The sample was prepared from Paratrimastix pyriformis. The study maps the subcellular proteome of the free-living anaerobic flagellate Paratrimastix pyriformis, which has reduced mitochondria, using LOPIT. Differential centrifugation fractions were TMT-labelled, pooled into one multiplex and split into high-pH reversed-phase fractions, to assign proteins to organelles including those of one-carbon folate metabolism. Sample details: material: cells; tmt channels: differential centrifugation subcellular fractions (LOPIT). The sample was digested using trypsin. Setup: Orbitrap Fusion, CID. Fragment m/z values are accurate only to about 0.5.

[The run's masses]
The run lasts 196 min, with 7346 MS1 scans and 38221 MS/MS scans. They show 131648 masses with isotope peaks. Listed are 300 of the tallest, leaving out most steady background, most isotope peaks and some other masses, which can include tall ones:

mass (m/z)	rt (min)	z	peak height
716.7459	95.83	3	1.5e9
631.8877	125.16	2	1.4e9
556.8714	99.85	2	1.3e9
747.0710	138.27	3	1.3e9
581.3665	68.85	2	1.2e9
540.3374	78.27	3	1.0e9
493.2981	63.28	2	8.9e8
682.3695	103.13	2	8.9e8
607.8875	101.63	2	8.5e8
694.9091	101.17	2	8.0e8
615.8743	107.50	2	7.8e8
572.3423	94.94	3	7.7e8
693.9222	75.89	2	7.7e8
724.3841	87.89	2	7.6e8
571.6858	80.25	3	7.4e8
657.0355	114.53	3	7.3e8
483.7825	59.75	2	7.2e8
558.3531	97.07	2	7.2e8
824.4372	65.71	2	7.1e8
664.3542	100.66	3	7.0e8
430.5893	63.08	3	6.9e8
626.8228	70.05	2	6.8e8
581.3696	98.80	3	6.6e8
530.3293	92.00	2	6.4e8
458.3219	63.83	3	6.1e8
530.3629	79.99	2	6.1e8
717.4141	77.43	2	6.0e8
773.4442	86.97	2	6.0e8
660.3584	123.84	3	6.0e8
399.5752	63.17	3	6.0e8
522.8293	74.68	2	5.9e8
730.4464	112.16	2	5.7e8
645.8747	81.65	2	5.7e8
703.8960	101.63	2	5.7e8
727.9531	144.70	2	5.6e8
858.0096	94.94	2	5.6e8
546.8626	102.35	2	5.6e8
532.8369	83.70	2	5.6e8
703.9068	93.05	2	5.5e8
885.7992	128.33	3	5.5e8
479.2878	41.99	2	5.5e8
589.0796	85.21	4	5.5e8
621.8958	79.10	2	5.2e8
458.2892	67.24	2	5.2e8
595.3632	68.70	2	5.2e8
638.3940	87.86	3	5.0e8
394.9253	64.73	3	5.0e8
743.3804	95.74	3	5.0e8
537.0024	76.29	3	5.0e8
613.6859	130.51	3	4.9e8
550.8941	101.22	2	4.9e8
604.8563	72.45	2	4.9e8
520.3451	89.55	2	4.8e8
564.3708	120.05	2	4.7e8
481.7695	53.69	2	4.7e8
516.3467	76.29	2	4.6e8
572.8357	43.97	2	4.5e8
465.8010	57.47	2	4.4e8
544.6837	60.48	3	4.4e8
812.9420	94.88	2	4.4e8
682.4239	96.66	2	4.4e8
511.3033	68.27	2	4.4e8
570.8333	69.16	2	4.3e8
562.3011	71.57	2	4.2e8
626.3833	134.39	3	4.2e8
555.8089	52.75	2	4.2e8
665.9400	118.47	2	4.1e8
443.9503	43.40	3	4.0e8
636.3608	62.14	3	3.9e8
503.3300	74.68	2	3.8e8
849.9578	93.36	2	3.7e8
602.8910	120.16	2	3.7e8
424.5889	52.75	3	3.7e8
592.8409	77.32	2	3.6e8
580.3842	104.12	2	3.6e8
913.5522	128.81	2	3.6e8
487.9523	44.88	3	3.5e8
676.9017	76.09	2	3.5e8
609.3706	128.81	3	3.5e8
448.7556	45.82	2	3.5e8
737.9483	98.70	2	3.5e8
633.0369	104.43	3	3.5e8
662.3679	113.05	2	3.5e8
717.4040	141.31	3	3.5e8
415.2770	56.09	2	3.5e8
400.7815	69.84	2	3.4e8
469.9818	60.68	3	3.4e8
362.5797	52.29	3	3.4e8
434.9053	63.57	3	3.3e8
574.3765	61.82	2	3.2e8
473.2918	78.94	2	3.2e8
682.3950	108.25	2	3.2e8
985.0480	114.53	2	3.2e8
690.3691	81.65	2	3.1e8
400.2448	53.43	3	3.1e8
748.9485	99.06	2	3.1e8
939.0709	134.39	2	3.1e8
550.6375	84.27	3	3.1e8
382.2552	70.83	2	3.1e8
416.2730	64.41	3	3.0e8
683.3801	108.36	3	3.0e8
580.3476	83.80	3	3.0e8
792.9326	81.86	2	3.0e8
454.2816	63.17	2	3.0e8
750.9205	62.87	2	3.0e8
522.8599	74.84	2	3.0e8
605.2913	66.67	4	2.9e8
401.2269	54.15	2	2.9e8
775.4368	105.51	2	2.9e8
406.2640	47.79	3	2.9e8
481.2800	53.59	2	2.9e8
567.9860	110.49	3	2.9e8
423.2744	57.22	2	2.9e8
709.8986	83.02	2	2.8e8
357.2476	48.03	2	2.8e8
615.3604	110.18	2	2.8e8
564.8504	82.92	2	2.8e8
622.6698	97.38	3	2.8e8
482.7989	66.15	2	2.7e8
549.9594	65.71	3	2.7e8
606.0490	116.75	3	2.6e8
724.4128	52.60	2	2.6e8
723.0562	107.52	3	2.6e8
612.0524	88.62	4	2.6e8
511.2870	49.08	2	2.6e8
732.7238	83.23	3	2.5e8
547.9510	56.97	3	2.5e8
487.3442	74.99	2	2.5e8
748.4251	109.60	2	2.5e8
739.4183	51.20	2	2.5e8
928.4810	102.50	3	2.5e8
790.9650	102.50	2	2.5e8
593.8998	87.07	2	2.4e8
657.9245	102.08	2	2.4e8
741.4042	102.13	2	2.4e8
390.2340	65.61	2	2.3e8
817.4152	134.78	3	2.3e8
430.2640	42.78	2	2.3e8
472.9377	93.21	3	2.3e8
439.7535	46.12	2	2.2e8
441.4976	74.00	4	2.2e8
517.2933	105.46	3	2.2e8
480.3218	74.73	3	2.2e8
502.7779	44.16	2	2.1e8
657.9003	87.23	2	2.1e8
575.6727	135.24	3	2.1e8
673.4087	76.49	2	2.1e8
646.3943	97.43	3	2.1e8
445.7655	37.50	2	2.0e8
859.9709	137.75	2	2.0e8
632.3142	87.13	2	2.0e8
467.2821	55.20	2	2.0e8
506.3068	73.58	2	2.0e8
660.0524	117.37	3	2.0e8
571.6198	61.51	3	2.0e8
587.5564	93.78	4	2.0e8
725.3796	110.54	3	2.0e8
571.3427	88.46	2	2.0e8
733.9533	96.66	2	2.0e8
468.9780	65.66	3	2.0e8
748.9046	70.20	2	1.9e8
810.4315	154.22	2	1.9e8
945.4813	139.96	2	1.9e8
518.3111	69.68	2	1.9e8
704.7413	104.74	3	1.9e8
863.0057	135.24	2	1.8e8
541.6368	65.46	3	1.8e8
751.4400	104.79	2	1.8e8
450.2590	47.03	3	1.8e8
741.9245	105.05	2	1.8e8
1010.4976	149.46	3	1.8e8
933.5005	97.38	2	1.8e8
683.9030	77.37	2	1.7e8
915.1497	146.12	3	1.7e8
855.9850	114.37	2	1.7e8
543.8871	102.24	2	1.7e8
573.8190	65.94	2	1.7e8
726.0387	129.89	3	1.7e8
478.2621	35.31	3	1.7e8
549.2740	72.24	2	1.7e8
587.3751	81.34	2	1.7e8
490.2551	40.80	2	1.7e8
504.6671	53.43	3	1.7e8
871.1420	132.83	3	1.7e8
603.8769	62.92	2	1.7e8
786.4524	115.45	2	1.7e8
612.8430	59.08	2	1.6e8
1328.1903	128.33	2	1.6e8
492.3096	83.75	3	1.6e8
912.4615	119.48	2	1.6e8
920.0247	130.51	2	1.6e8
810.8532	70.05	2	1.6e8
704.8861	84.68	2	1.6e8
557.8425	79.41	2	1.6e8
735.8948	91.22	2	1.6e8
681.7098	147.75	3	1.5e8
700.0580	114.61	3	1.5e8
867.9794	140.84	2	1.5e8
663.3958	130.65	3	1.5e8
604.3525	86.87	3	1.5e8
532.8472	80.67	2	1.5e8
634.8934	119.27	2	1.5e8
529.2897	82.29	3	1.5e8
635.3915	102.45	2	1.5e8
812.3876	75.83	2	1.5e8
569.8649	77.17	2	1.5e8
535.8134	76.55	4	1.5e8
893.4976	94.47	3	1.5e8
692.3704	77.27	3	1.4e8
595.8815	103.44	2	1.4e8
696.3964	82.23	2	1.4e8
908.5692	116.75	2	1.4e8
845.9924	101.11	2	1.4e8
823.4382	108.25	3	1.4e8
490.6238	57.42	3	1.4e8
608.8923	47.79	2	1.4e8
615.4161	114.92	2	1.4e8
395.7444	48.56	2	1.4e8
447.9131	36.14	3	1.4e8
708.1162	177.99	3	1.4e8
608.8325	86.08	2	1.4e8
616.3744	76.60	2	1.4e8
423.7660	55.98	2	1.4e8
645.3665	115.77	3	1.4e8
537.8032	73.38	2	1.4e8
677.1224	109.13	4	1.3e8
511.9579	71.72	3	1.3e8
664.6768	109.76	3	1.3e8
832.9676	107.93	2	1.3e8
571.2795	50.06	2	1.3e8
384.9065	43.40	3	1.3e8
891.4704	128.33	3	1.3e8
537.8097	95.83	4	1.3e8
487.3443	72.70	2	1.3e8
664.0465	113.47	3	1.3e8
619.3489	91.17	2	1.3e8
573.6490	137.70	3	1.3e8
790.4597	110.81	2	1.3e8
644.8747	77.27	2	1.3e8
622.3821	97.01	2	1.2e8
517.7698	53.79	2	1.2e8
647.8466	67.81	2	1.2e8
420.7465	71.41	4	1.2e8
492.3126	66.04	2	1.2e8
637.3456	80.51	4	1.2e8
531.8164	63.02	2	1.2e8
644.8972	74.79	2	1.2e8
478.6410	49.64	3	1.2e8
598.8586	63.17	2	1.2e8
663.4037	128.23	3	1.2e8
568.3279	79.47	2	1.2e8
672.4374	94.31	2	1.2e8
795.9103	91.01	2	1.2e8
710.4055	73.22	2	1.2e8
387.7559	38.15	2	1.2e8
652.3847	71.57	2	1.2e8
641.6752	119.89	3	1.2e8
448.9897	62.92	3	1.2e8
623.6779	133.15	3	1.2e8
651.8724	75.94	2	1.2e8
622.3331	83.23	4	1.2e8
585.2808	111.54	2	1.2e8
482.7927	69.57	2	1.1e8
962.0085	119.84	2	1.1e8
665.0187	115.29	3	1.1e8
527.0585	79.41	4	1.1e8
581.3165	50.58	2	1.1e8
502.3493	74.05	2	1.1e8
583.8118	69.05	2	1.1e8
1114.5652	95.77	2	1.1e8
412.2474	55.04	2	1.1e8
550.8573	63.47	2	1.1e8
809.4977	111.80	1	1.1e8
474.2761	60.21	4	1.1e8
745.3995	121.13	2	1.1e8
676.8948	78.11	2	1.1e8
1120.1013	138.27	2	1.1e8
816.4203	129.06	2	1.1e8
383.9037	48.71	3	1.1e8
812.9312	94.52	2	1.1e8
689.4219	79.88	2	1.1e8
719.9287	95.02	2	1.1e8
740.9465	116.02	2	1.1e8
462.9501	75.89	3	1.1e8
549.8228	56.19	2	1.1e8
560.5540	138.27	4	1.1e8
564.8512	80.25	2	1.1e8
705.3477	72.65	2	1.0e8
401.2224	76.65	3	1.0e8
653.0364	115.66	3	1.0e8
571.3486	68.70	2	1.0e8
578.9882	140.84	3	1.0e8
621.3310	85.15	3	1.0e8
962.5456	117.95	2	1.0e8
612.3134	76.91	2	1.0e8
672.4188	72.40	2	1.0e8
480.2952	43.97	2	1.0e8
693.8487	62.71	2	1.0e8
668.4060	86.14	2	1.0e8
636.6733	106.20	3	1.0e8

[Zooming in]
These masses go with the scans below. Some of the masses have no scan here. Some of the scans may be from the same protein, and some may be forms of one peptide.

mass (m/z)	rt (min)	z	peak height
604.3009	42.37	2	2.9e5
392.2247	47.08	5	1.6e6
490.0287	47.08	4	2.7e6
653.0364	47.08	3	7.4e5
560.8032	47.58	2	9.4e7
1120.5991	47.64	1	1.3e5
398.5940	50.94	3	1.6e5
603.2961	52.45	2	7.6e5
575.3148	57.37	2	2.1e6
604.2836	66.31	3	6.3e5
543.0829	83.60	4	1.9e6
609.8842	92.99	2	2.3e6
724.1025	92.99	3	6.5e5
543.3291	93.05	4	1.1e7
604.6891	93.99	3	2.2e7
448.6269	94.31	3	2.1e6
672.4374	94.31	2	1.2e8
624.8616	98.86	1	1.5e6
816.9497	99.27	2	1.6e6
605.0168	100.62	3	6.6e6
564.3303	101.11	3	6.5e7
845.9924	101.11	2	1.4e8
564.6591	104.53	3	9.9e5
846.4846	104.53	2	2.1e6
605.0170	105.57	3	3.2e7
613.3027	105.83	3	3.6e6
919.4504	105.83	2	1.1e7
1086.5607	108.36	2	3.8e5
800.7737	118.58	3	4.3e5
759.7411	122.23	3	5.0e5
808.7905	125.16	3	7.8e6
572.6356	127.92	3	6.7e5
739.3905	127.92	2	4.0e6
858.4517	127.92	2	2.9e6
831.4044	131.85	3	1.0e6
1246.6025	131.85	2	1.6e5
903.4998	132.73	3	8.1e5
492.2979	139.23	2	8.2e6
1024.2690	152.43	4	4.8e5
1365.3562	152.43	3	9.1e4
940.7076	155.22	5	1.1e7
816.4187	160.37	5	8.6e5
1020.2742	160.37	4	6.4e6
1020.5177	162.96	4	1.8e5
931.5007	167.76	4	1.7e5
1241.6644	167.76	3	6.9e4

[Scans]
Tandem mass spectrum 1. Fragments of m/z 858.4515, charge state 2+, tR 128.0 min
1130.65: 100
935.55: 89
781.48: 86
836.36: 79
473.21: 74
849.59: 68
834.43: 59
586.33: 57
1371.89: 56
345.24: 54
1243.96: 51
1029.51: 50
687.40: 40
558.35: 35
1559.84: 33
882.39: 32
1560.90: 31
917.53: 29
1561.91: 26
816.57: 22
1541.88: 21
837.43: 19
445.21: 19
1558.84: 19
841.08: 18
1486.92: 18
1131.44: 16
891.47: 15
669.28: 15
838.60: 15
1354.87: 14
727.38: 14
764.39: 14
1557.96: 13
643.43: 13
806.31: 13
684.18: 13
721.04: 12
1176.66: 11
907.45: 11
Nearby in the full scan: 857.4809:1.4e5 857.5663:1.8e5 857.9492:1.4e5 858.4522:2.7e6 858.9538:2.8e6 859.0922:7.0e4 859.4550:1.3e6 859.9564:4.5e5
Sequences that fit:
  (+229.16)-DQITFTPGSFFAR (99%)
Protein: Ubiquitin carboxyl-terminal hydrolase (PAPYR_158, A0ABQ8UVM1)
Peak assignments: 781.48 y7, 882.39 y8, 1029.51 y9, 1130.65 y10, 1371.89 y12, 345.24 b1, 473.21 b2, 586.33 b3, 687.40 b4, 834.43 b5, 935.55 b6, 1176.66 b9, 1541.88 b12, 764.39 y7-17, 669.28 b4-18, 816.57 b5-18, 917.53 b6-18, 445.21 a2, 558.35 a3, 849.59 p-18(2+)

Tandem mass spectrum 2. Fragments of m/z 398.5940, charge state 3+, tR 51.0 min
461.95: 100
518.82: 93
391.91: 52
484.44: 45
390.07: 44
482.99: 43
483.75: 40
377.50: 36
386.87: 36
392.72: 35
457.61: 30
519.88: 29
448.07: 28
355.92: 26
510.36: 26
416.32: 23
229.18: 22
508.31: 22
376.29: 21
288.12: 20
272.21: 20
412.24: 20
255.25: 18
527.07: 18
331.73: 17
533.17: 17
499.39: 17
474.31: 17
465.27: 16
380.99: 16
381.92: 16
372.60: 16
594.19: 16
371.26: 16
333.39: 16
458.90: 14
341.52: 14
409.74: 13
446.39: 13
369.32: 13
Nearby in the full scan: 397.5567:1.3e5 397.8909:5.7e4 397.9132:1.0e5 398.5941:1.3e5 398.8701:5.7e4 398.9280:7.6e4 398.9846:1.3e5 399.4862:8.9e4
Sequences that fit:
  (+229.16)-ARPGVLVPR (90%)
Protein: Uncharacterized protein (PAPYR_12509, A0ABQ8U499)
Peak assignments: 272.21 y2, 371.26 y3, 484.44 y4, 369.32 y7(2+), 355.92 b5(2+), 461.95 b7(2+), 510.36 b8(2+)

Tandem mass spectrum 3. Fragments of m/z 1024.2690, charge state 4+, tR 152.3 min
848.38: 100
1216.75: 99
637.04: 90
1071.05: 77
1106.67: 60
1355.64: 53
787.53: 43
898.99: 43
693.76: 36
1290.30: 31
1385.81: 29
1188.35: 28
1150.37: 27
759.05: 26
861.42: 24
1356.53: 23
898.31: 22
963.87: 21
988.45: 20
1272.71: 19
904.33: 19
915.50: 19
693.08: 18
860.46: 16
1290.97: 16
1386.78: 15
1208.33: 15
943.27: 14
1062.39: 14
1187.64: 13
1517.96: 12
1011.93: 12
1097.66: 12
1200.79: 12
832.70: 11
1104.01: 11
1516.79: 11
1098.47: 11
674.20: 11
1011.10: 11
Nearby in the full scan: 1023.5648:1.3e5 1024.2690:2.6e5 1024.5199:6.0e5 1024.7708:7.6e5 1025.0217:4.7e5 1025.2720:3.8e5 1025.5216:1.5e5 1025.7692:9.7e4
Sequences that fit:
  (+229.16)-AEEDIGAGDQGIMFGYATNETPELM(+15.99)PLSHLLATK(+229.16) (90%)
Protein: S-adenosylmethionine synthase (PAPYR_3833, A0ABQ8UNS9)
Peak assignments: 848.38 y13(2+), 1071.05 y17(2+), 860.46 y21(3+), 1355.64 y22(2+), 787.53 b5, 915.50 b7, 1272.71 b11, 637.04 b11(2+), 1385.81 b12, 1516.79 b13, 759.05 b13(2+), 832.70 b14(2+), 1150.37 b20(2+), 1200.79 b21(2+), 1187.64 y19(2+) or a10, 1386.78 b12 M+1, 1517.96 b13 M+1

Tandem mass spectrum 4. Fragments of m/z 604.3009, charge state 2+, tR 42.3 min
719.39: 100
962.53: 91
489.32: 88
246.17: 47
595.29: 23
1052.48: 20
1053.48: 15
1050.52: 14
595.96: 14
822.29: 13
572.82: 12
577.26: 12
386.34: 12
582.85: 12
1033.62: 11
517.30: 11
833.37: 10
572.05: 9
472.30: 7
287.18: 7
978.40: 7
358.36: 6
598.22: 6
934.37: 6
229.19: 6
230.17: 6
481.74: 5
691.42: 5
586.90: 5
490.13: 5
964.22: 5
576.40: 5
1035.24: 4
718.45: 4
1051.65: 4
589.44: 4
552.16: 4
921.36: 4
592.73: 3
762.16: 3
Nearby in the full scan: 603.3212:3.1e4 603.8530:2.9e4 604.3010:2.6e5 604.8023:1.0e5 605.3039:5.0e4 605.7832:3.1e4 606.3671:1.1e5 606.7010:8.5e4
Sequences that fit: no confident match

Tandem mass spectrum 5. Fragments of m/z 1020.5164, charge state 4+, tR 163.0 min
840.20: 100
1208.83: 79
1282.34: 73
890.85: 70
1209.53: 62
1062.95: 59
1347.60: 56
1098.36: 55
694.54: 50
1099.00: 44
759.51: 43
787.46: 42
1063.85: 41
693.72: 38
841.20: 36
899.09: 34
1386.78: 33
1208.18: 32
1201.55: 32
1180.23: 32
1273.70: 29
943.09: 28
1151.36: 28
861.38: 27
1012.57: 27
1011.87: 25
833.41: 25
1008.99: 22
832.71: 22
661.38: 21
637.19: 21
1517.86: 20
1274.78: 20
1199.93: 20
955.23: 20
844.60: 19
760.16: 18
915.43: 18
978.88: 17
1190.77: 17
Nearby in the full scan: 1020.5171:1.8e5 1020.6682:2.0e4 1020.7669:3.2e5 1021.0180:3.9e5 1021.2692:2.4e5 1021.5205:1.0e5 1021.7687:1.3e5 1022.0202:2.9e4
Sequences that fit:
  (+229.16)-AEEDIGAGDQ(+0.98)GIMFGYATNETPELMPLSHLLATK(+229.16) (80%)
Protein: S-adenosylmethionine synthase (PAPYR_3833, A0ABQ8UNS9), if the peptide is right
Peak assignments: 661.38 y4, 1208.83 y9, 840.20 y13(2+), 890.85 y14(2+), 1062.95 y17(2+), 1098.36 y18(2+), 1208.18 y20(2+), 1347.60 y22(2+), 787.46 b5, 844.60 b6, 915.43 b7, 1273.70 b11, 1386.78 b12, 1517.86 b13, 943.09 b16(2+), 978.88 b17(2+), 1190.77 y9-18, 955.23 y15(2+) or y24(3+), 1274.78 b11 M+1

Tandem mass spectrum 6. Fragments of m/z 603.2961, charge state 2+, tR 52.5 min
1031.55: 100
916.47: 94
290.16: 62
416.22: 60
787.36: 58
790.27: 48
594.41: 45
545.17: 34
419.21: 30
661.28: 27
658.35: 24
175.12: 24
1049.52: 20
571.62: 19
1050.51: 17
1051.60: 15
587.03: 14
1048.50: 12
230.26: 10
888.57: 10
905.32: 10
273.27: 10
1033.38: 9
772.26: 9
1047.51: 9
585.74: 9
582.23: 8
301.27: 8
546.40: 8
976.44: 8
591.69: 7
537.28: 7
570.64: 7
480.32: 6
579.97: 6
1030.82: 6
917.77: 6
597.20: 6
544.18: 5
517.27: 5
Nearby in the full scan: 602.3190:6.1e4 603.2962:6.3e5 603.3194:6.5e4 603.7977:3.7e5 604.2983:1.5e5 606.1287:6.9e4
Sequences that fit:
  (+229.16)-ADELEEDR (99%)
Protein: Ubiquitin carboxyl-terminal hydrolase (PAPYR_158, A0ABQ8UVM1)
Peak assignments: 175.12 y1, 290.16 y2, 419.21 y3, 661.28 y5, 790.27 y6, 905.32 y7, 301.27 b1, 416.22 b2, 545.17 b3, 658.35 b4, 787.36 b5, 916.47 b6, 1031.55 b7, 772.26 y6-18, 273.27 a1, 517.27 a3, 594.41 p-18(2+)

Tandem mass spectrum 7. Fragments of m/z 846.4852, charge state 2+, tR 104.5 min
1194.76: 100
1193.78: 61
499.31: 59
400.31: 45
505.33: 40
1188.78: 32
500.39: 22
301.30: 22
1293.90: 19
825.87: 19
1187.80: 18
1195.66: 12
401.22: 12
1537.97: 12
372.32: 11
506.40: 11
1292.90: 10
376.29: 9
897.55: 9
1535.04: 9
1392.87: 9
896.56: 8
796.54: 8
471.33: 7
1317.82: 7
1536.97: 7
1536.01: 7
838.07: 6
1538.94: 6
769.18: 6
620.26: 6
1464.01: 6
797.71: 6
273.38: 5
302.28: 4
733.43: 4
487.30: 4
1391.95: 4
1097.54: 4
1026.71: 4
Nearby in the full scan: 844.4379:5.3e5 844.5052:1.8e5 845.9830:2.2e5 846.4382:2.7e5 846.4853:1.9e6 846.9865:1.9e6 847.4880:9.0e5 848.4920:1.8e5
Sequences that fit:
  (+229.16)-AVVPAQ(+0.98)YLDEK(+229.16) (95%)
Protein: S-adenosylmethionine synthase (PAPYR_3833, A0ABQ8UNS9)
Peak assignments: 376.29 y1, 505.33 y2, 620.26 y3, 733.43 y4, 896.56 y5, 1193.78 y8, 1292.90 y9, 1391.95 y10, 301.30 b1, 400.31 b2, 499.31 b3, 796.54 b6, 1187.80 b9, 487.30 y2-18, 273.38 a1, 372.32 a2, 471.33 a3, 401.22 b2 M+1, 500.39 b3 M+1, 506.40 y2 M+1

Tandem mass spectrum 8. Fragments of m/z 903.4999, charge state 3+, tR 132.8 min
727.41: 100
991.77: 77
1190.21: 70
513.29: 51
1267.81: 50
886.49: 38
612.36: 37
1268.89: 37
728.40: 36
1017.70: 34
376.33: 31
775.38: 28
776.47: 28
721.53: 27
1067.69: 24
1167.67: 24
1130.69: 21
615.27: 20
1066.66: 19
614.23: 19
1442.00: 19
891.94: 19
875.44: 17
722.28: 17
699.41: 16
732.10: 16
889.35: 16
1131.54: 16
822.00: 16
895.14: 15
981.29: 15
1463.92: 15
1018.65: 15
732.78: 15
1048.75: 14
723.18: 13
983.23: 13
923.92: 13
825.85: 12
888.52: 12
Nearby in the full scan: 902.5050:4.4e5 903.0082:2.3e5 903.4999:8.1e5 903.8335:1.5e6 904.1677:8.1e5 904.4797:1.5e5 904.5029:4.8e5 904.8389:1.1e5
Sequences that fit:
  (+229.16)-TPWIPLESNPDVINQYVHK(+229.16) (99%)
Protein: Ubiquitin carboxyl-terminal hydrolase (PAPYR_158, A0ABQ8UVM1)
Peak assignments: 376.33 y1, 513.29 y2, 612.36 y3, 775.38 y4, 1017.70 y6, 1130.69 y7, 1442.00 y10, 721.53 y10(2+), 822.00 y12(2+), 886.49 y13(2+), 991.77 y15(2+), 614.23 b3, 727.41 b4, 1066.66 b7, 1267.81 b9, 699.41 y16(3+) or a4, 728.40 b4 M+1, 1018.65 y6 M+1, 1131.54 y7 M+1, 1268.89 b9 M+1

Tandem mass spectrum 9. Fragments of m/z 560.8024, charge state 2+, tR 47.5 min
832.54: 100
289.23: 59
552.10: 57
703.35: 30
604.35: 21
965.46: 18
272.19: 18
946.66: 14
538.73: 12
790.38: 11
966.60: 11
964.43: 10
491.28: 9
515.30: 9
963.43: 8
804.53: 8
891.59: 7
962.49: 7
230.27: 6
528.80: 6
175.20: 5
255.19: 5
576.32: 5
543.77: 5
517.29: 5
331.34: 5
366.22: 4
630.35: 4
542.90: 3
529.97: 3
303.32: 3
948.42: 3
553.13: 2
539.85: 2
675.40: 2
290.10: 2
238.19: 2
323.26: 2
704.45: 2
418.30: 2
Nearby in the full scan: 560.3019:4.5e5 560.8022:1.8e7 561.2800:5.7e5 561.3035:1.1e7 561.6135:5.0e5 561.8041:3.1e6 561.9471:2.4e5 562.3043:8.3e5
Sequences that fit:
  (+229.16)-TC(+57.02)IVENR (99%)
Protein: S-adenosylmethionine synthase (PAPYR_3833, A0ABQ8UNS9)
Peak assignments: 175.20 y1, 289.23 y2, 418.30 y3, 517.29 y4, 630.35 y5, 790.38 y6, 331.34 b1, 491.28 b2, 604.35 b3, 703.35 b4, 832.54 b5, 946.66 b6, 272.19 y2-17, 303.32 a1, 576.32 a3, 675.40 a4, 804.53 a5, 552.10 p-18(2+), 704.45 b4 M+1

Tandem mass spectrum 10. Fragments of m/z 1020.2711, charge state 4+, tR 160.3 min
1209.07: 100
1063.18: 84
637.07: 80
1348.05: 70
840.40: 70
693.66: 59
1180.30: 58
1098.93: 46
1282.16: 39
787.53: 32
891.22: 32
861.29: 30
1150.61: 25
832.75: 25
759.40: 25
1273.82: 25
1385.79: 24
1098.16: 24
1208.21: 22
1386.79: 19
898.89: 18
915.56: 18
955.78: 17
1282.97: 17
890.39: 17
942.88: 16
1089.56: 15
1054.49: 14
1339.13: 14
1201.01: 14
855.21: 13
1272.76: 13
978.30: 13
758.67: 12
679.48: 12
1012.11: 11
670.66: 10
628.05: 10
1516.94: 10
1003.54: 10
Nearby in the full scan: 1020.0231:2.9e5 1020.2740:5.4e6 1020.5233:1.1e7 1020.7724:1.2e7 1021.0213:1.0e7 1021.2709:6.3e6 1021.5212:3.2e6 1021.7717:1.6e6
Relative to scan 3, the neutral mass is about 15.99 Da lighter. Recurring here: that scan's b5, b7, b11, b11(2+), b12, b13 and b21(2+). Moved by the same mass, divided by the ion's charge: scan 3's y13(2+) to 840.40, y21(3+) to 855.21.
Sequences that fit:
  (+229.16)-AEEDIGAGDQGIMFGYATNETPELMPLSHLLATK(+229.16) (90%)
Protein: S-adenosylmethionine synthase (PAPYR_3833, A0ABQ8UNS9)
Peak assignments: 1209.07 y9, 670.66 y10(2+), 840.40 y13(2+), 1012.11 y16(2+), 1208.21 y20(2+), 1282.16 y21(2+), 855.21 y21(3+), 898.89 y22(3+), 787.53 b5, 915.56 b7, 1272.76 b11, 637.07 b11(2+), 1385.79 b12, 693.66 b12(2+), 1516.94 b13, 978.30 b17(2+), 1201.01 b21(2+), 1098.16 y18(2+) or y29(3+), 1386.79 b12 M+1

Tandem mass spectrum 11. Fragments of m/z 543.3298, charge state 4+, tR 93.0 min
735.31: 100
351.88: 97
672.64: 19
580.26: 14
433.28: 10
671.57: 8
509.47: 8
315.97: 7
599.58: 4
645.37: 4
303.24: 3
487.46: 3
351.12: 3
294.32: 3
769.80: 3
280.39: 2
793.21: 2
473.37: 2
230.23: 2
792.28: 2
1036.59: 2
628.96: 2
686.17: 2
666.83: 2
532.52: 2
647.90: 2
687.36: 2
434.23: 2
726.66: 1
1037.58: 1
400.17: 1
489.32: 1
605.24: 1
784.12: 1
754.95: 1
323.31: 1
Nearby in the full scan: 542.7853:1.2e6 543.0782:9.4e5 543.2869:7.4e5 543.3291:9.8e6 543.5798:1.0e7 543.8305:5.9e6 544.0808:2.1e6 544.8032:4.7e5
Sequences that fit:
  (+229.16)-K(+229.16)N(+0.98)GTLPWLRPDGK(+229.16) (95%)
Protein: S-adenosylmethionine synthase (PAPYR_3833, A0ABQ8UNS9)
Peak assignments: 433.28 y2, 645.37 y4, 599.58 y8(2+), 735.31 y11(2+), 294.32 b1(2+), 351.88 b2(2+), 487.46 b5(2+), 628.96 b7(2+), 509.47 b9(3+), 580.26 b11(3+), 434.23 y2 M+1

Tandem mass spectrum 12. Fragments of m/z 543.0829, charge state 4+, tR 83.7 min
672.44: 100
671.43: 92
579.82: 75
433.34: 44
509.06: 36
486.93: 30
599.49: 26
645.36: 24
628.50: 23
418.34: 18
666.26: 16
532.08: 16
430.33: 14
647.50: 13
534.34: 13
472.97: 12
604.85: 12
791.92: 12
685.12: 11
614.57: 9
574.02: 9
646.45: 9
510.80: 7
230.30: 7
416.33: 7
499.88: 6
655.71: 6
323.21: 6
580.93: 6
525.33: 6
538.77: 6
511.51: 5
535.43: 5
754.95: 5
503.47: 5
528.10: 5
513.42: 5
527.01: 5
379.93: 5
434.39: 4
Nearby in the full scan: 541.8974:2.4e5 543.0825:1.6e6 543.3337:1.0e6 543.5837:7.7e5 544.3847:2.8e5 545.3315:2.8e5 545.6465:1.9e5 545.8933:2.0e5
Against scan 11, the neutral mass is about 0.99 Da lighter. Recurring here: that scan's b7(2+), b9(3+), b11(3+), y2, y4 and y8(2+).
Sequences that fit:
  (+229.16)-K(+229.16)NGTLPWLRPDGK(+229.16) (99%)
Protein: S-adenosylmethionine synthase (PAPYR_3833, A0ABQ8UNS9)
Peak assignments: 433.34 y2, 645.36 y4, 323.21 y4(2+), 599.49 y8(2+), 791.92 y12(2+), 379.93 b3(2+), 430.33 b4(2+), 486.93 b5(2+), 628.50 b7(2+), 685.12 b8(2+), 509.06 b9(3+), 579.82 b11(3+), 416.33 y2-17, 538.77 p-18(4+), 434.39 y2 M+1, 646.45 y4 M+1

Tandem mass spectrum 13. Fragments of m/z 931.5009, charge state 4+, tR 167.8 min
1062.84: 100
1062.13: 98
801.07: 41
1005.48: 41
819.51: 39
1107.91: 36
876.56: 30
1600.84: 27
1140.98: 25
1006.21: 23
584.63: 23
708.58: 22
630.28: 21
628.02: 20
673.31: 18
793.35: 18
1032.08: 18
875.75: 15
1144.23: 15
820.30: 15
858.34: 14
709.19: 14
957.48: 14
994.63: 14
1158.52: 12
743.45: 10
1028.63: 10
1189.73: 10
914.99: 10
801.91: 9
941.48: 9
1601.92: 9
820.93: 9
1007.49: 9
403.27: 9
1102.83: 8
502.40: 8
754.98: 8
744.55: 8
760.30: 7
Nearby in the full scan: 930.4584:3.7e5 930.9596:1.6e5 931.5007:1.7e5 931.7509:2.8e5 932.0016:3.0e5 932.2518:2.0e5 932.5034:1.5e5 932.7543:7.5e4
Sequences that fit:
  (+229.16)-K(+229.16)LADSMGIAYELMQLPGTSTEADVIQVVER (90%)
Protein: Bifunctional protein FolD (PAPYR_2026, A0ABQ8UQM9)
Peak assignments: 403.27 y3, 502.40 y4, 630.28 y5, 743.45 y6, 957.48 y8, 1028.63 y9, 1600.84 y15, 801.07 y15(2+), 1107.91 y20(2+), 754.98 b10(2+), 819.51 b11(2+), 941.48 b13(2+), 1005.48 b14(2+), 1062.13 b15(2+), 673.31 b9(2+) or y12(2+), 1189.73 y21(2+) or b18(2+), 1601.92 y15 M+1

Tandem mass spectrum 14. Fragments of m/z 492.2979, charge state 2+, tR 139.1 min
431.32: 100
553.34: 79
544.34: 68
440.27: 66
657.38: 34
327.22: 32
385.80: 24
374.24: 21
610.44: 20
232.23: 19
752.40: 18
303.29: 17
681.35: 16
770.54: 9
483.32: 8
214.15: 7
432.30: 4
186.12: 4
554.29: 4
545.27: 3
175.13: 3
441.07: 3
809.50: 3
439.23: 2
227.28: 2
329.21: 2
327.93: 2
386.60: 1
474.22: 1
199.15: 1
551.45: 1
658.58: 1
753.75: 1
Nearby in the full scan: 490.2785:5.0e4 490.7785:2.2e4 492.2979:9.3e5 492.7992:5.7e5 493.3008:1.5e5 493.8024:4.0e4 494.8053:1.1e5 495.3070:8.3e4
Sequences that fit: no confident match

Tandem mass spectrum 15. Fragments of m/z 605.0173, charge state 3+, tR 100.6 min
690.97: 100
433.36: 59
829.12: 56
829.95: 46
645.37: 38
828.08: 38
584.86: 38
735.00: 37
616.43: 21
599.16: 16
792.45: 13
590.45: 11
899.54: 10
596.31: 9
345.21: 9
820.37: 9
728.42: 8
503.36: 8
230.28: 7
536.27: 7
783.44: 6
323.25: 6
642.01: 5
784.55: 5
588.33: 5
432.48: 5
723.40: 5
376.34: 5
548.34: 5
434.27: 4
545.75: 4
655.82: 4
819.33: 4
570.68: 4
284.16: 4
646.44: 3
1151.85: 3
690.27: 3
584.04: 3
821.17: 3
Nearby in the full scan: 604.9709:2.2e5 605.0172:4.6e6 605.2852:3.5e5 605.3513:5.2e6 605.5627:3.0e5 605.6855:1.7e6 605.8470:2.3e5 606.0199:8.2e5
Against scan 11, this peptide measures about 357.26 Da lighter. The peaks in common include scan 11's y2, y4 and y11(2+).
Sequences that fit:
  (+229.16)-N(+0.98)GTLPWLRPDGK(+229.16) (99%)
Protein: S-adenosylmethionine synthase (PAPYR_3833, A0ABQ8UNS9)
Peak assignments: 376.34 y1, 433.36 y2, 548.34 y3, 645.37 y4, 323.25 y4(2+), 655.82 y9(2+), 735.00 y11(2+), 345.21 b1, 503.36 b3, 616.43 b4, 899.54 b6, 584.86 b8(2+), 690.97 b10(2+), 783.44 y5-18, 590.45 y8-18(2+), 434.27 y2 M+1, 646.44 y4 M+1

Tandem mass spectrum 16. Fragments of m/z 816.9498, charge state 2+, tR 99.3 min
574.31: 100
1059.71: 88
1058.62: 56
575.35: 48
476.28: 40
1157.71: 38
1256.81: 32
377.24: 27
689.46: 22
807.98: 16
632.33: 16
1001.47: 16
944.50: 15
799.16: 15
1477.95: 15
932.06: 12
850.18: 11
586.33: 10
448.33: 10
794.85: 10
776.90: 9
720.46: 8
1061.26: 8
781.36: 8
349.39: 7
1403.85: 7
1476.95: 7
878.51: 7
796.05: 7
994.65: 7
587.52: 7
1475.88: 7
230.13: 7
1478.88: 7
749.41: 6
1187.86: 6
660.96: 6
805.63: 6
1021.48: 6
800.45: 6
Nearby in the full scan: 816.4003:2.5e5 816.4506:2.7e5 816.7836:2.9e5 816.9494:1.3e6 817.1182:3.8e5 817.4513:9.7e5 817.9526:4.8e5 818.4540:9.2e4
Sequences that fit:
  (+229.16)-FVVGGPTGDAGLTGR (99%)
Protein: S-adenosylmethionine synthase (PAPYR_3833, A0ABQ8UNS9)
Peak assignments: 574.31 y6, 1001.47 y11, 1058.62 y12, 1157.71 y13, 1256.81 y14, 377.24 b1, 476.28 b2, 632.33 b4, 1059.71 b9, 349.39 a1, 448.33 a2, 689.46 b5 or y7, 944.50 y10 or b8, 807.98 p-18(2+)

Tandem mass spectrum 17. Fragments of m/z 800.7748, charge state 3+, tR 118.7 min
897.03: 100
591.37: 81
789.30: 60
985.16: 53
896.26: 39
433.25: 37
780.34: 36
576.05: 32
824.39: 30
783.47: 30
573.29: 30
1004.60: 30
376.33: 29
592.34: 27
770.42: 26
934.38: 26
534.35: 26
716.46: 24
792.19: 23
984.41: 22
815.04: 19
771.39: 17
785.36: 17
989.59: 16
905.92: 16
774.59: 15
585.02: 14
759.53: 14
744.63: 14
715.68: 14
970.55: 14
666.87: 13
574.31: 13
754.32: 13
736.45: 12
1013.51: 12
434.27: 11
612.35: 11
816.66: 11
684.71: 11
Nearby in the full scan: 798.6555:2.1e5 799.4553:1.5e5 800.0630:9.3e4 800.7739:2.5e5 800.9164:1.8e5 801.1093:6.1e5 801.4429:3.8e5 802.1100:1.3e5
Sequences that fit:
  (+229.16)-AIGVAEPTSIYVDTYGTGK(+229.16) (90%)
Protein: S-adenosylmethionine synthase (PAPYR_3833, A0ABQ8UNS9)
Peak assignments: 376.33 y1, 433.25 y2, 534.35 y3, 591.37 y4, 754.32 y5, 970.55 y7, 770.42 b6, 585.02 b10(2+), 666.87 b11(2+), 824.39 b14(2+), 1013.51 b18(2+), 736.45 y5-18, 576.05 b10-18(2+), 815.04 b14-18(2+), 434.27 y2 M+1, 592.34 y4 M+1

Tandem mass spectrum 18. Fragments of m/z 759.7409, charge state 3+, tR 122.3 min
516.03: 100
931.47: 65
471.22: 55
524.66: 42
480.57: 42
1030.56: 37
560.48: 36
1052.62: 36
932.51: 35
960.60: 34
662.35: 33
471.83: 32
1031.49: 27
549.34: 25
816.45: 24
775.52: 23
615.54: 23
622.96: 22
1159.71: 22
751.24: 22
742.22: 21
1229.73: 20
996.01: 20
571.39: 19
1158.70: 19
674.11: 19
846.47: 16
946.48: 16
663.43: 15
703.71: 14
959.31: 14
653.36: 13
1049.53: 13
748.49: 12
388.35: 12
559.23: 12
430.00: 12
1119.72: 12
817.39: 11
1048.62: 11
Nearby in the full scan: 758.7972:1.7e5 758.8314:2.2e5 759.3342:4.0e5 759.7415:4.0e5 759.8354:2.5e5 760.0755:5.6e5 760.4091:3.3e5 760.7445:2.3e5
Sequences that fit:
  (+229.16)-VFGEITTAAQVDYEHVIR (99%)
Protein: S-adenosylmethionine synthase (PAPYR_3833, A0ABQ8UNS9)
Peak assignments: 653.36 y5, 816.45 y6, 931.47 y7, 1030.56 y8, 516.03 y8(2+), 1158.70 y9, 662.35 b4, 775.52 b5, 388.35 b5(2+), 1048.62 b8, 1119.72 b9, 560.48 b9(2+), 674.11 b11(2+), 615.54 y10(2+) or b10-18(2+), 1229.73 y10 or b10-18, 663.43 b4 M+1, 817.39 y6 M+1, 932.51 y7 M+1, 1031.49 y8 M+1

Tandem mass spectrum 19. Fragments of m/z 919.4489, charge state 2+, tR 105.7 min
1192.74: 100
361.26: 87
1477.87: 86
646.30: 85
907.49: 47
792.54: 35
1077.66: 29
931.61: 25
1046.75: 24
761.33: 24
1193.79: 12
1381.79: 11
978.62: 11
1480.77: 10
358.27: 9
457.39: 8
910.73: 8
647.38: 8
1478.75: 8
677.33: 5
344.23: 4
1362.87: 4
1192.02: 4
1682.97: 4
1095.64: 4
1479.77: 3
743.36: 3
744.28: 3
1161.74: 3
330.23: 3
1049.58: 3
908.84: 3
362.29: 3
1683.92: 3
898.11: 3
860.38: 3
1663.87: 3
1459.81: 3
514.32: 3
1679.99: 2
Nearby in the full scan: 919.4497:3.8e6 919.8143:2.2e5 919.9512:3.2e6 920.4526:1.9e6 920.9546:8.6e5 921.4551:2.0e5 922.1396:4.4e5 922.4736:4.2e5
Sequences that fit:
  (+229.16)-QVGYDDAVN(+0.98)GIDWR (98%)
Protein: S-adenosylmethionine synthase (PAPYR_3833, A0ABQ8UNS9)
Peak assignments: 361.26 y2, 646.30 y5, 761.33 y6, 860.38 y7, 931.61 y8, 1046.75 y9, 1161.74 y10, 1381.79 y12, 1480.77 y13, 358.27 b1, 457.39 b2, 514.32 b3, 677.33 b4, 792.54 b5, 907.49 b6, 978.62 b7, 1077.66 b8, 1192.74 b9, 1362.87 b11, 1477.87 b12, 1663.87 b13, 344.23 y2-17, 743.36 y6-18, 1459.81 b12-18, 330.23 a1, 1049.58 a8, 910.73 p-18(2+), 362.29 y2 M+1, 647.38 y5 M+1, 1193.79 b9 M+1, 1478.75 b12 M+1

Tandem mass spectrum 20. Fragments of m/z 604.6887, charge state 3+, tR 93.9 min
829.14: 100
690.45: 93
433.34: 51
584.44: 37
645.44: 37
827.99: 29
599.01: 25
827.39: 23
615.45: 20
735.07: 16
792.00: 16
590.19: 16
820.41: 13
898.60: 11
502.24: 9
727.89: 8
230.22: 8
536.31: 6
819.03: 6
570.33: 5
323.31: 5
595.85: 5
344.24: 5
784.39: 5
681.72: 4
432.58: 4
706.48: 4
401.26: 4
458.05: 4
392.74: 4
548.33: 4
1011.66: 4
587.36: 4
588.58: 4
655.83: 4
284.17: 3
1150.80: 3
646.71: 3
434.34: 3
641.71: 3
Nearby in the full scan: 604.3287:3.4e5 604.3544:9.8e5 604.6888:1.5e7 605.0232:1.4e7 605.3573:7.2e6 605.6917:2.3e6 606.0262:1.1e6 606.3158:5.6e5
Compared with scan 15, the neutral mass is about 0.99 Da lighter. Shared peaks include scan 15's b8(2+), y2, y3, y4, y4(2+), y9(2+) and y11(2+).
Sequences that fit:
  (+229.16)-NGTLPWLRPDGK(+229.16) (99%)
Protein: S-adenosylmethionine synthase (PAPYR_3833, A0ABQ8UNS9)
Peak assignments: 433.34 y2, 548.33 y3, 645.44 y4, 323.31 y4(2+), 458.05 y6(2+), 655.83 y9(2+), 706.48 y10(2+), 735.07 y11(2+), 344.24 b1, 401.26 b2, 502.24 b3, 615.45 b4, 898.60 b6, 1011.66 b7, 584.44 b8(2+), 690.45 b10(2+), 599.01 p-18(3+), 434.34 y2 M+1

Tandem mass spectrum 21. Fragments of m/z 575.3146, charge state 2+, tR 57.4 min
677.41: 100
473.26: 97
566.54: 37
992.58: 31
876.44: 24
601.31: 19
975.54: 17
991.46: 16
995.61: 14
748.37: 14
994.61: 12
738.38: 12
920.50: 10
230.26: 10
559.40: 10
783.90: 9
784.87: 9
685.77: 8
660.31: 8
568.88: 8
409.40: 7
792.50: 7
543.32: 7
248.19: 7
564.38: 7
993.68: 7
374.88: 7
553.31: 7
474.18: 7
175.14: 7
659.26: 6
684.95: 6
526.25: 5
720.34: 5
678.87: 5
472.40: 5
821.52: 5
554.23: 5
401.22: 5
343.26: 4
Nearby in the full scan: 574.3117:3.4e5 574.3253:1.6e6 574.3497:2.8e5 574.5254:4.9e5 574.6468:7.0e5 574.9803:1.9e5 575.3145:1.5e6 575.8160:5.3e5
Sequences that fit:
  (+229.16)-GADQFQVR (99%)
Protein: Cilia- and flagella-associated protein 91 (PAPYR_11850, A0ABQ8U2Y4)
Peak assignments: 175.14 y1, 677.41 y5, 792.50 y6, 473.26 b3, 601.31 b4, 748.37 b5, 876.44 b6, 975.54 b7, 660.31 y5-17, 720.34 a5, 566.54 p-18(2+), 474.18 b3 M+1

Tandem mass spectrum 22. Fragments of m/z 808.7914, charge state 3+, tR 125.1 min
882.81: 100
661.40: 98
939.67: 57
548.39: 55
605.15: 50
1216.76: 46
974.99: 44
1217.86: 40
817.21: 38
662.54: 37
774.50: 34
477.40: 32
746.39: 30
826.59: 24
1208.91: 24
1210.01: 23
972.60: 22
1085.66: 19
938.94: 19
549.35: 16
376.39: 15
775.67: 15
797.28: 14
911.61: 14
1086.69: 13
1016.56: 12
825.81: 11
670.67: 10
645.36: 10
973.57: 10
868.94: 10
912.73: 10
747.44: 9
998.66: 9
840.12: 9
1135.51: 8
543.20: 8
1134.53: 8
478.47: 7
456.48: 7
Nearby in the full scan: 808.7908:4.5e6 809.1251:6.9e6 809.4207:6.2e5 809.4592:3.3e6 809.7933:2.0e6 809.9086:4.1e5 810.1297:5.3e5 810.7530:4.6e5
Against scan 10, the neutral mass is about 1653.70 Da lighter. The peaks in common include that scan's y9, y10(2+) and y13(2+).
Sequences that fit:
  (+229.16)-ATNETPELMPLSHLLATK(+229.16) (99%)
Protein: S-adenosylmethionine synthase (PAPYR_3833, A0ABQ8UNS9)
Peak assignments: 376.39 y1, 477.40 y2, 548.39 y3, 661.40 y4, 774.50 y5, 911.61 y6, 456.48 y6(2+), 998.66 y7, 1208.91 y9, 605.15 y9(2+), 670.67 y10(2+), 840.12 y13(2+), 645.36 b4, 746.39 b5, 972.60 b7, 1085.66 b8, 1216.76 b9, 825.81 b13(2+), 882.81 b14(2+), 938.94 b15(2+), 974.99 b16(2+), 817.21 b13-18(2+), 478.47 y2 M+1, 549.35 y3 M+1, 662.54 y4 M+1, 747.44 b5 M+1, 775.67 y5 M+1, 912.73 y6 M+1, 973.57 b7 M+1, 1086.69 b8 M+1, 1210.01 y9 M+1, 1217.86 b9 M+1

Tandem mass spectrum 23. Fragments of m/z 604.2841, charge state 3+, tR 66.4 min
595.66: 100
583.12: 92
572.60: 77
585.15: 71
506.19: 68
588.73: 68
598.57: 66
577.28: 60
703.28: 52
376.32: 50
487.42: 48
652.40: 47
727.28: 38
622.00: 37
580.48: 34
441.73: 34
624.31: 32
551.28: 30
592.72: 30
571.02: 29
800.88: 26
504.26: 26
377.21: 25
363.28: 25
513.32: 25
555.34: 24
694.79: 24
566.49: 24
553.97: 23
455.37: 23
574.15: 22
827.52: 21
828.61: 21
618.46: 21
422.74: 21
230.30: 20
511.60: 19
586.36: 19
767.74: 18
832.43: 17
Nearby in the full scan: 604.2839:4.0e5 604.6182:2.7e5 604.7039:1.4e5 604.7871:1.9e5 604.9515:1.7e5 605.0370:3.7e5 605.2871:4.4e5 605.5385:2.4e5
Sequences that fit:
  (+229.16)-M(+15.99)GHSGEEWTATFGR (99%)
Protein: Phospholipase B-like (PAPYR_3662, A0ABQ8UPQ3)
Peak assignments: 551.28 y5, 652.40 y6, 577.28 y10(2+), 422.74 b6(2+), 487.42 b7(2+), 580.48 b8(2+), 598.57 p-18(3+)

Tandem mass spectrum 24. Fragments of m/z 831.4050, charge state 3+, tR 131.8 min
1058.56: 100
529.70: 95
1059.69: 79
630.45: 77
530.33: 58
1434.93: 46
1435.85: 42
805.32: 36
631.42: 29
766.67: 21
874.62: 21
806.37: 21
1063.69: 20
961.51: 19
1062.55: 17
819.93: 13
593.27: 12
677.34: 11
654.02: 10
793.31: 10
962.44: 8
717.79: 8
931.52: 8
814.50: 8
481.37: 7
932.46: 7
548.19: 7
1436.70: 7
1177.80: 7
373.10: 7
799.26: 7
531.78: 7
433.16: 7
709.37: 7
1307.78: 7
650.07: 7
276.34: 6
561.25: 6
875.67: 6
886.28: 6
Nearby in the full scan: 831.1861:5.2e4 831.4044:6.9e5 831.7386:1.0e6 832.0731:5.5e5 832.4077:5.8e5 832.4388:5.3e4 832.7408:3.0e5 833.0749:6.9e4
Sequences that fit:
  (+229.16)-TWLPFGMDEQPPAAESTETR (99%)
Protein: Synapsin Ia (PAPYR_9103, A0ABQ8U993)
Peak assignments: 276.34 y2, 593.27 y5, 793.31 y7, 961.51 y9, 481.37 y9(2+), 1058.56 y10, 529.70 y10(2+), 630.45 b3, 874.62 b5, 931.52 b6, 1062.55 b7, 531.78 b7(2+), 1177.80 b8, 654.02 b9(2+), 1434.93 b10, 717.79 b10(2+), 766.67 b11(2+), 886.28 b14(2+), 631.42 b3 M+1, 875.67 b5 M+1, 962.44 y9 M+1, 1059.69 y10 M+1, 1435.85 b10 M+1

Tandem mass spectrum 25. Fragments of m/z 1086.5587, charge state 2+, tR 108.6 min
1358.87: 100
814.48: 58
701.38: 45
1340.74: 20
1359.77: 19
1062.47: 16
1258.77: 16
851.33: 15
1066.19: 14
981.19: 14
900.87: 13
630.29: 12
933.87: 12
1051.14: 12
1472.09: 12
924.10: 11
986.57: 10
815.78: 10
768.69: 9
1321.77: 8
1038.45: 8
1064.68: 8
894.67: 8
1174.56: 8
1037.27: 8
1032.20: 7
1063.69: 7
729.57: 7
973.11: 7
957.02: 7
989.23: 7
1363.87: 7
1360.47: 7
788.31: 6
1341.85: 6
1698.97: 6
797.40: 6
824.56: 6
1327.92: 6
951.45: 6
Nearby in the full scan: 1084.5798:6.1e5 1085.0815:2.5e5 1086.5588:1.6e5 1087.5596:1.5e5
Sequences that fit:
  (+229.16)-EAEAALPPVVDGETFNQR (60%)
Protein: Cilia- and flagella-associated protein 91 (PAPYR_11850, A0ABQ8U2Y4), if the peptide is right
Peak assignments: 851.33 y7, 1358.87 y12, 630.29 b4, 701.38 b5, 814.48 b6, 1321.77 b11, 1340.74 y12-18, 797.40 b6-17, 1341.85 y12-18 M+1, 1359.77 y12 M+1

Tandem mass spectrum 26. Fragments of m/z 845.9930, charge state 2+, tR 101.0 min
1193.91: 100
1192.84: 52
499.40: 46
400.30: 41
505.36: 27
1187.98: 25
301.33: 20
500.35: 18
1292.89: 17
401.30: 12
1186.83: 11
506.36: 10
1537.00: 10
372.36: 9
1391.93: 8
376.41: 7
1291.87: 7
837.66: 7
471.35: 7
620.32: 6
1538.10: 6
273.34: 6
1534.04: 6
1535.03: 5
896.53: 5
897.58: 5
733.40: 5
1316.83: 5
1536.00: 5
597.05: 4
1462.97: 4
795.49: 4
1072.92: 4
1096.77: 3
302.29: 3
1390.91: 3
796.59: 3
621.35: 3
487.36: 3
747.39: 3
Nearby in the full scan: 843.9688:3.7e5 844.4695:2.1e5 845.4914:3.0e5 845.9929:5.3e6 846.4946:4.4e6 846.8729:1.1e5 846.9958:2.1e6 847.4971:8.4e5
Against scan 7, this peptide measures about 0.98 Da lighter. Recurring here: scan 7's b1, b2, b3, y1, y2, y3, y4 and y5.
Sequences that fit:
  (+229.16)-AVVPAQYLDEK(+229.16) (99%)
Protein: S-adenosylmethionine synthase (PAPYR_3833, A0ABQ8UNS9)
Peak assignments: 376.41 y1, 505.36 y2, 620.32 y3, 733.40 y4, 896.53 y5, 1192.84 y8, 597.05 y8(2+), 1291.87 y9, 1390.91 y10, 301.33 b1, 400.30 b2, 499.40 b3, 795.49 b6, 1186.83 b9, 487.36 y2-18, 273.34 a1, 372.36 a2, 471.35 a3, 401.30 b2 M+1, 500.35 b3 M+1, 506.36 y2 M+1, 621.35 y3 M+1

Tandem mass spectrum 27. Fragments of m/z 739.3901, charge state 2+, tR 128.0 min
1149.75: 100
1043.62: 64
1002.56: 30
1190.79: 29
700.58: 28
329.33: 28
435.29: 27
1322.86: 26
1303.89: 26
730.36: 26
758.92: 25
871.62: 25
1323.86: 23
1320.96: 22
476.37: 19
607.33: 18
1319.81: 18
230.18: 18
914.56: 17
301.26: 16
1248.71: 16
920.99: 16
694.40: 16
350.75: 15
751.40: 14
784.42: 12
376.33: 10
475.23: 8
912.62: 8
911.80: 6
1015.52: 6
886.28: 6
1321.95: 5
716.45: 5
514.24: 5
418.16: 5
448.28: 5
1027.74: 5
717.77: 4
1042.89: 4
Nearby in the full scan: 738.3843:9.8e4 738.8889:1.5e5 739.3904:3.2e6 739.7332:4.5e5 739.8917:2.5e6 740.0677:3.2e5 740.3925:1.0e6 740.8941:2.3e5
Sequences that fit:
  (+229.16)-VFMSGYEFLR (99%)
Protein: Uncharacterized protein (PAPYR_1131, A0ABQ8UYL6)
Peak assignments: 435.29 y3, 784.42 y6, 871.62 y7, 1002.56 y8, 1149.75 y9, 329.33 b1, 476.37 b2, 607.33 b3, 694.40 b4, 751.40 b5, 914.56 b6, 1043.62 b7, 1190.79 b8, 1303.89 b9, 418.16 y3-17, 301.26 a1, 448.28 a2, 1015.52 a7, 730.36 p-18(2+)

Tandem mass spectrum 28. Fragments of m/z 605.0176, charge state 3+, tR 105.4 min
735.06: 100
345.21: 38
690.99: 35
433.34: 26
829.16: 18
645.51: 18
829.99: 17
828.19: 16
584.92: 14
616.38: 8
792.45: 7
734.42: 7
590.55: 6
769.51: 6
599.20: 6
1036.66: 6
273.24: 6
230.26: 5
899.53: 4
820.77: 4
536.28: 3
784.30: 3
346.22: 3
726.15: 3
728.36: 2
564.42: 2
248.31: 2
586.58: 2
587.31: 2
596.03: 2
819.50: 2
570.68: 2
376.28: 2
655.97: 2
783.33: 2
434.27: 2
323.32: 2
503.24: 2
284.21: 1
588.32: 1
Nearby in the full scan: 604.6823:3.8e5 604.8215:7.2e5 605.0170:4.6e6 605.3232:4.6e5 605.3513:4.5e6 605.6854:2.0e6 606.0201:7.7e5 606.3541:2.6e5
The same precursor as scan 15, but 5 min later. Recurring here: that scan's b4, b6, b8(2+), b10(2+), y1, y2, y4 and y11(2+).
Sequences that fit:
  (+229.16)-N(+0.98)GTLPWLRPDGK(+229.16) (99%)
Protein: S-adenosylmethionine synthase (PAPYR_3833, A0ABQ8UNS9)
Peak assignments: 376.28 y1, 433.34 y2, 645.51 y4, 735.06 y11(2+), 345.21 b1, 616.38 b4, 899.53 b6, 584.92 b8(2+), 690.99 b10(2+), 590.55 y8-18(2+), 726.15 y11-18(2+), 434.27 y2 M+1

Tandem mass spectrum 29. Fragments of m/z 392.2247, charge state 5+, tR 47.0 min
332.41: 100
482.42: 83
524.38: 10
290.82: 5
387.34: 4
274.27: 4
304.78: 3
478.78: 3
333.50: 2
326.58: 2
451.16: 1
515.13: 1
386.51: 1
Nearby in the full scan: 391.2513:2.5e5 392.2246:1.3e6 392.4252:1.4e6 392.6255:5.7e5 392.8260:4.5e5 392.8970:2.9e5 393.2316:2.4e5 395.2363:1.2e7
Sequences that fit:
  (+229.16)-K(+229.16)NFDC(+57.02)RPGHIVR (90%)
Protein: S-adenosylmethionine synthase (PAPYR_3833, A0ABQ8UNS9)
Peak assignments: 274.27 y2, 387.34 y3, 524.38 y4, 332.41 y8(3+), 482.42 b4(2+)

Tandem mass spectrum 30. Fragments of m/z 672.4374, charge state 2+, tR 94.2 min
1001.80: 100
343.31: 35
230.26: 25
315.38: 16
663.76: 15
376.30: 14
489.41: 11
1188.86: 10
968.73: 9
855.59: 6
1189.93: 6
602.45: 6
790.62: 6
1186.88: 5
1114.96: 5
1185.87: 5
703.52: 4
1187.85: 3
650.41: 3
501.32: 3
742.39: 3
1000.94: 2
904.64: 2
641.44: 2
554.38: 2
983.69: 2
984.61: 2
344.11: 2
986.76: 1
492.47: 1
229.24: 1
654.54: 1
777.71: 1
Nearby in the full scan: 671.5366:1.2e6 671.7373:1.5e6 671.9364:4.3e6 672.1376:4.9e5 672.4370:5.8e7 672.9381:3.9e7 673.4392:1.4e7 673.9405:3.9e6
Sequences that fit:
  (+229.16)-LPNSTLIK(+229.16) (99%)
Protein: S-adenosylmethionine synthase (PAPYR_3833, A0ABQ8UNS9)
Peak assignments: 376.30 y1, 489.41 y2, 602.45 y3, 703.52 y4, 790.62 y5, 904.64 y6, 1001.80 y7, 501.32 y7(2+), 343.31 b1, 554.38 b3, 641.44 b4, 742.39 b5, 855.59 b6, 968.73 b7, 983.69 y7-18, 315.38 a1, 663.76 p-18(2+)

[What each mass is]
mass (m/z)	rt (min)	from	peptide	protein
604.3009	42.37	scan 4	unassigned	-
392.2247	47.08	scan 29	(+229.16)-K(+229.16)NFDC(+57.02)RPGHIVR	S-adenosylmethionine synthase (A0ABQ8UNS9)
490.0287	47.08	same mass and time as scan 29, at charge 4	(+229.16)-K(+229.16)NFDC(+57.02)RPGHIVR	S-adenosylmethionine synthase (A0ABQ8UNS9)
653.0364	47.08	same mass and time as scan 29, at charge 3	(+229.16)-K(+229.16)NFDC(+57.02)RPGHIVR	S-adenosylmethionine synthase (A0ABQ8UNS9)
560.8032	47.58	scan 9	(+229.16)-TC(+57.02)IVENR	S-adenosylmethionine synthase (A0ABQ8UNS9)
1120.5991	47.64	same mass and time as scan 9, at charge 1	(+229.16)-TC(+57.02)IVENR	S-adenosylmethionine synthase (A0ABQ8UNS9)
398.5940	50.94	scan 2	(+229.16)-ARPGVLVPR	Uncharacterized protein (A0ABQ8U499)
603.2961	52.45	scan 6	(+229.16)-ADELEEDR	Ubiquitin carboxyl-terminal hydrolase (A0ABQ8UVM1)
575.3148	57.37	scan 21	(+229.16)-GADQFQVR	Cilia- and flagella-associated protein 91 (A0ABQ8U2Y4)
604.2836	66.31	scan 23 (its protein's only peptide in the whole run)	(+229.16)-M(+15.99)GHSGEEWTATFGR	Phospholipase B-like (A0ABQ8UPQ3) (rests on one peptide)
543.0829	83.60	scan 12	(+229.16)-K(+229.16)NGTLPWLRPDGK(+229.16)	S-adenosylmethionine synthase (A0ABQ8UNS9)
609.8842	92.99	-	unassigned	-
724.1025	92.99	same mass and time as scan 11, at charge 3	(+229.16)-K(+229.16)N(+0.98)GTLPWLRPDGK(+229.16)	S-adenosylmethionine synthase (A0ABQ8UNS9)
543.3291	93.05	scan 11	(+229.16)-K(+229.16)N(+0.98)GTLPWLRPDGK(+229.16)	S-adenosylmethionine synthase (A0ABQ8UNS9)
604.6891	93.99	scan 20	(+229.16)-NGTLPWLRPDGK(+229.16)	S-adenosylmethionine synthase (A0ABQ8UNS9)
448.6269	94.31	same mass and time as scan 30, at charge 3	(+229.16)-LPNSTLIK(+229.16)	S-adenosylmethionine synthase (A0ABQ8UNS9)
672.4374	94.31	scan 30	(+229.16)-LPNSTLIK(+229.16)	S-adenosylmethionine synthase (A0ABQ8UNS9)
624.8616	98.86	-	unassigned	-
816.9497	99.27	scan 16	(+229.16)-FVVGGPTGDAGLTGR	S-adenosylmethionine synthase (A0ABQ8UNS9)
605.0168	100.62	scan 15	(+229.16)-N(+0.98)GTLPWLRPDGK(+229.16)	S-adenosylmethionine synthase (A0ABQ8UNS9)
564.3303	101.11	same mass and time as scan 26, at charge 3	(+229.16)-AVVPAQYLDEK(+229.16)	S-adenosylmethionine synthase (A0ABQ8UNS9)
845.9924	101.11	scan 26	(+229.16)-AVVPAQYLDEK(+229.16)	S-adenosylmethionine synthase (A0ABQ8UNS9)
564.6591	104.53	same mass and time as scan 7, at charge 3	(+229.16)-AVVPAQ(+0.98)YLDEK(+229.16)	S-adenosylmethionine synthase (A0ABQ8UNS9)
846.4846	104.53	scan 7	(+229.16)-AVVPAQ(+0.98)YLDEK(+229.16)	S-adenosylmethionine synthase (A0ABQ8UNS9)
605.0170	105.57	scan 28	(+229.16)-N(+0.98)GTLPWLRPDGK(+229.16)	S-adenosylmethionine synthase (A0ABQ8UNS9)
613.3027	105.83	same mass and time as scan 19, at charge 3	(+229.16)-QVGYDDAVN(+0.98)GIDWR	S-adenosylmethionine synthase (A0ABQ8UNS9)
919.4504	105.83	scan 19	(+229.16)-QVGYDDAVN(+0.98)GIDWR	S-adenosylmethionine synthase (A0ABQ8UNS9)
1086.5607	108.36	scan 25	(+229.16)-EAEAALPPVVDGETFNQR (uncertain)	Cilia- and flagella-associated protein 91 (A0ABQ8U2Y4), if the peptide is right
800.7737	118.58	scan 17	(+229.16)-AIGVAEPTSIYVDTYGTGK(+229.16)	S-adenosylmethionine synthase (A0ABQ8UNS9)
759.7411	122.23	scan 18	(+229.16)-VFGEITTAAQVDYEHVIR	S-adenosylmethionine synthase (A0ABQ8UNS9)
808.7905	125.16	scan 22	(+229.16)-ATNETPELMPLSHLLATK(+229.16)	S-adenosylmethionine synthase (A0ABQ8UNS9)
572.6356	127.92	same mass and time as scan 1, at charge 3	(+229.16)-DQITFTPGSFFAR	Ubiquitin carboxyl-terminal hydrolase (A0ABQ8UVM1)
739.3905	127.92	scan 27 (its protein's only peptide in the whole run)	(+229.16)-VFMSGYEFLR	Uncharacterized protein (A0ABQ8UYL6) (rests on one peptide)
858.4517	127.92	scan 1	(+229.16)-DQITFTPGSFFAR	Ubiquitin carboxyl-terminal hydrolase (A0ABQ8UVM1)
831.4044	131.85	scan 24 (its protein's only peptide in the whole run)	(+229.16)-TWLPFGMDEQPPAAESTETR	Synapsin Ia (A0ABQ8U993) (rests on one peptide)
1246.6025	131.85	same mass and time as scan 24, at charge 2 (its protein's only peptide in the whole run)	(+229.16)-TWLPFGMDEQPPAAESTETR	Synapsin Ia (A0ABQ8U993) (rests on one peptide)
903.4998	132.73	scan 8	(+229.16)-TPWIPLESNPDVINQYVHK(+229.16)	Ubiquitin carboxyl-terminal hydrolase (A0ABQ8UVM1)
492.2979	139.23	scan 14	unassigned	-
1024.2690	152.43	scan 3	(+229.16)-AEEDIGAGDQGIMFGYATNETPELM(+15.99)PLSHLLATK(+229.16)	S-adenosylmethionine synthase (A0ABQ8UNS9)
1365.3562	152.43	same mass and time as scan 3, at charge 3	(+229.16)-AEEDIGAGDQGIMFGYATNETPELM(+15.99)PLSHLLATK(+229.16)	S-adenosylmethionine synthase (A0ABQ8UNS9)
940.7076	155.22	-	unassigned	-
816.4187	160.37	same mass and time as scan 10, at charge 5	(+229.16)-AEEDIGAGDQGIMFGYATNETPELMPLSHLLATK(+229.16)	S-adenosylmethionine synthase (A0ABQ8UNS9)
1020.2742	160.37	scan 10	(+229.16)-AEEDIGAGDQGIMFGYATNETPELMPLSHLLATK(+229.16)	S-adenosylmethionine synthase (A0ABQ8UNS9)
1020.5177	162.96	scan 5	(+229.16)-AEEDIGAGDQ(+0.98)GIMFGYATNETPELMPLSHLLATK(+229.16) (uncertain)	S-adenosylmethionine synthase (A0ABQ8UNS9), if the peptide is right
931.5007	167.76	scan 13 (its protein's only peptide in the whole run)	(+229.16)-K(+229.16)LADSMGIAYELMQLPGTSTEADVIQVVER	Bifunctional protein FolD (A0ABQ8UQM9) (rests on one peptide)
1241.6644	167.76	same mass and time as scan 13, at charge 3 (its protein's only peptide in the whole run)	(+229.16)-K(+229.16)LADSMGIAYELMQLPGTSTEADVIQVVER	Bifunctional protein FolD (A0ABQ8UQM9) (rests on one peptide)

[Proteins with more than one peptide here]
- Scans 1, 6 and 8: 3 peptides of Ubiquitin carboxyl-terminal hydrolase (PAPYR_158, A0ABQ8UVM1). These scans cover residues 22-40, 121-133 and 147-154 of its 259 residues.
- Scans 3, 7, 9, 10, 11, 12, 15, 16, 17, 18, 19, 20, 22, 26, 28, 29 and 30: 12 peptides of S-adenosylmethionine synthase (PAPYR_3833, A0ABQ8UNS9). These scans cover residues 58-75, 80-100, 117-150, 160-172, 222-232, 243-257, 314-340 and 344-355 of its 392 residues. Scan 5 may belong here too.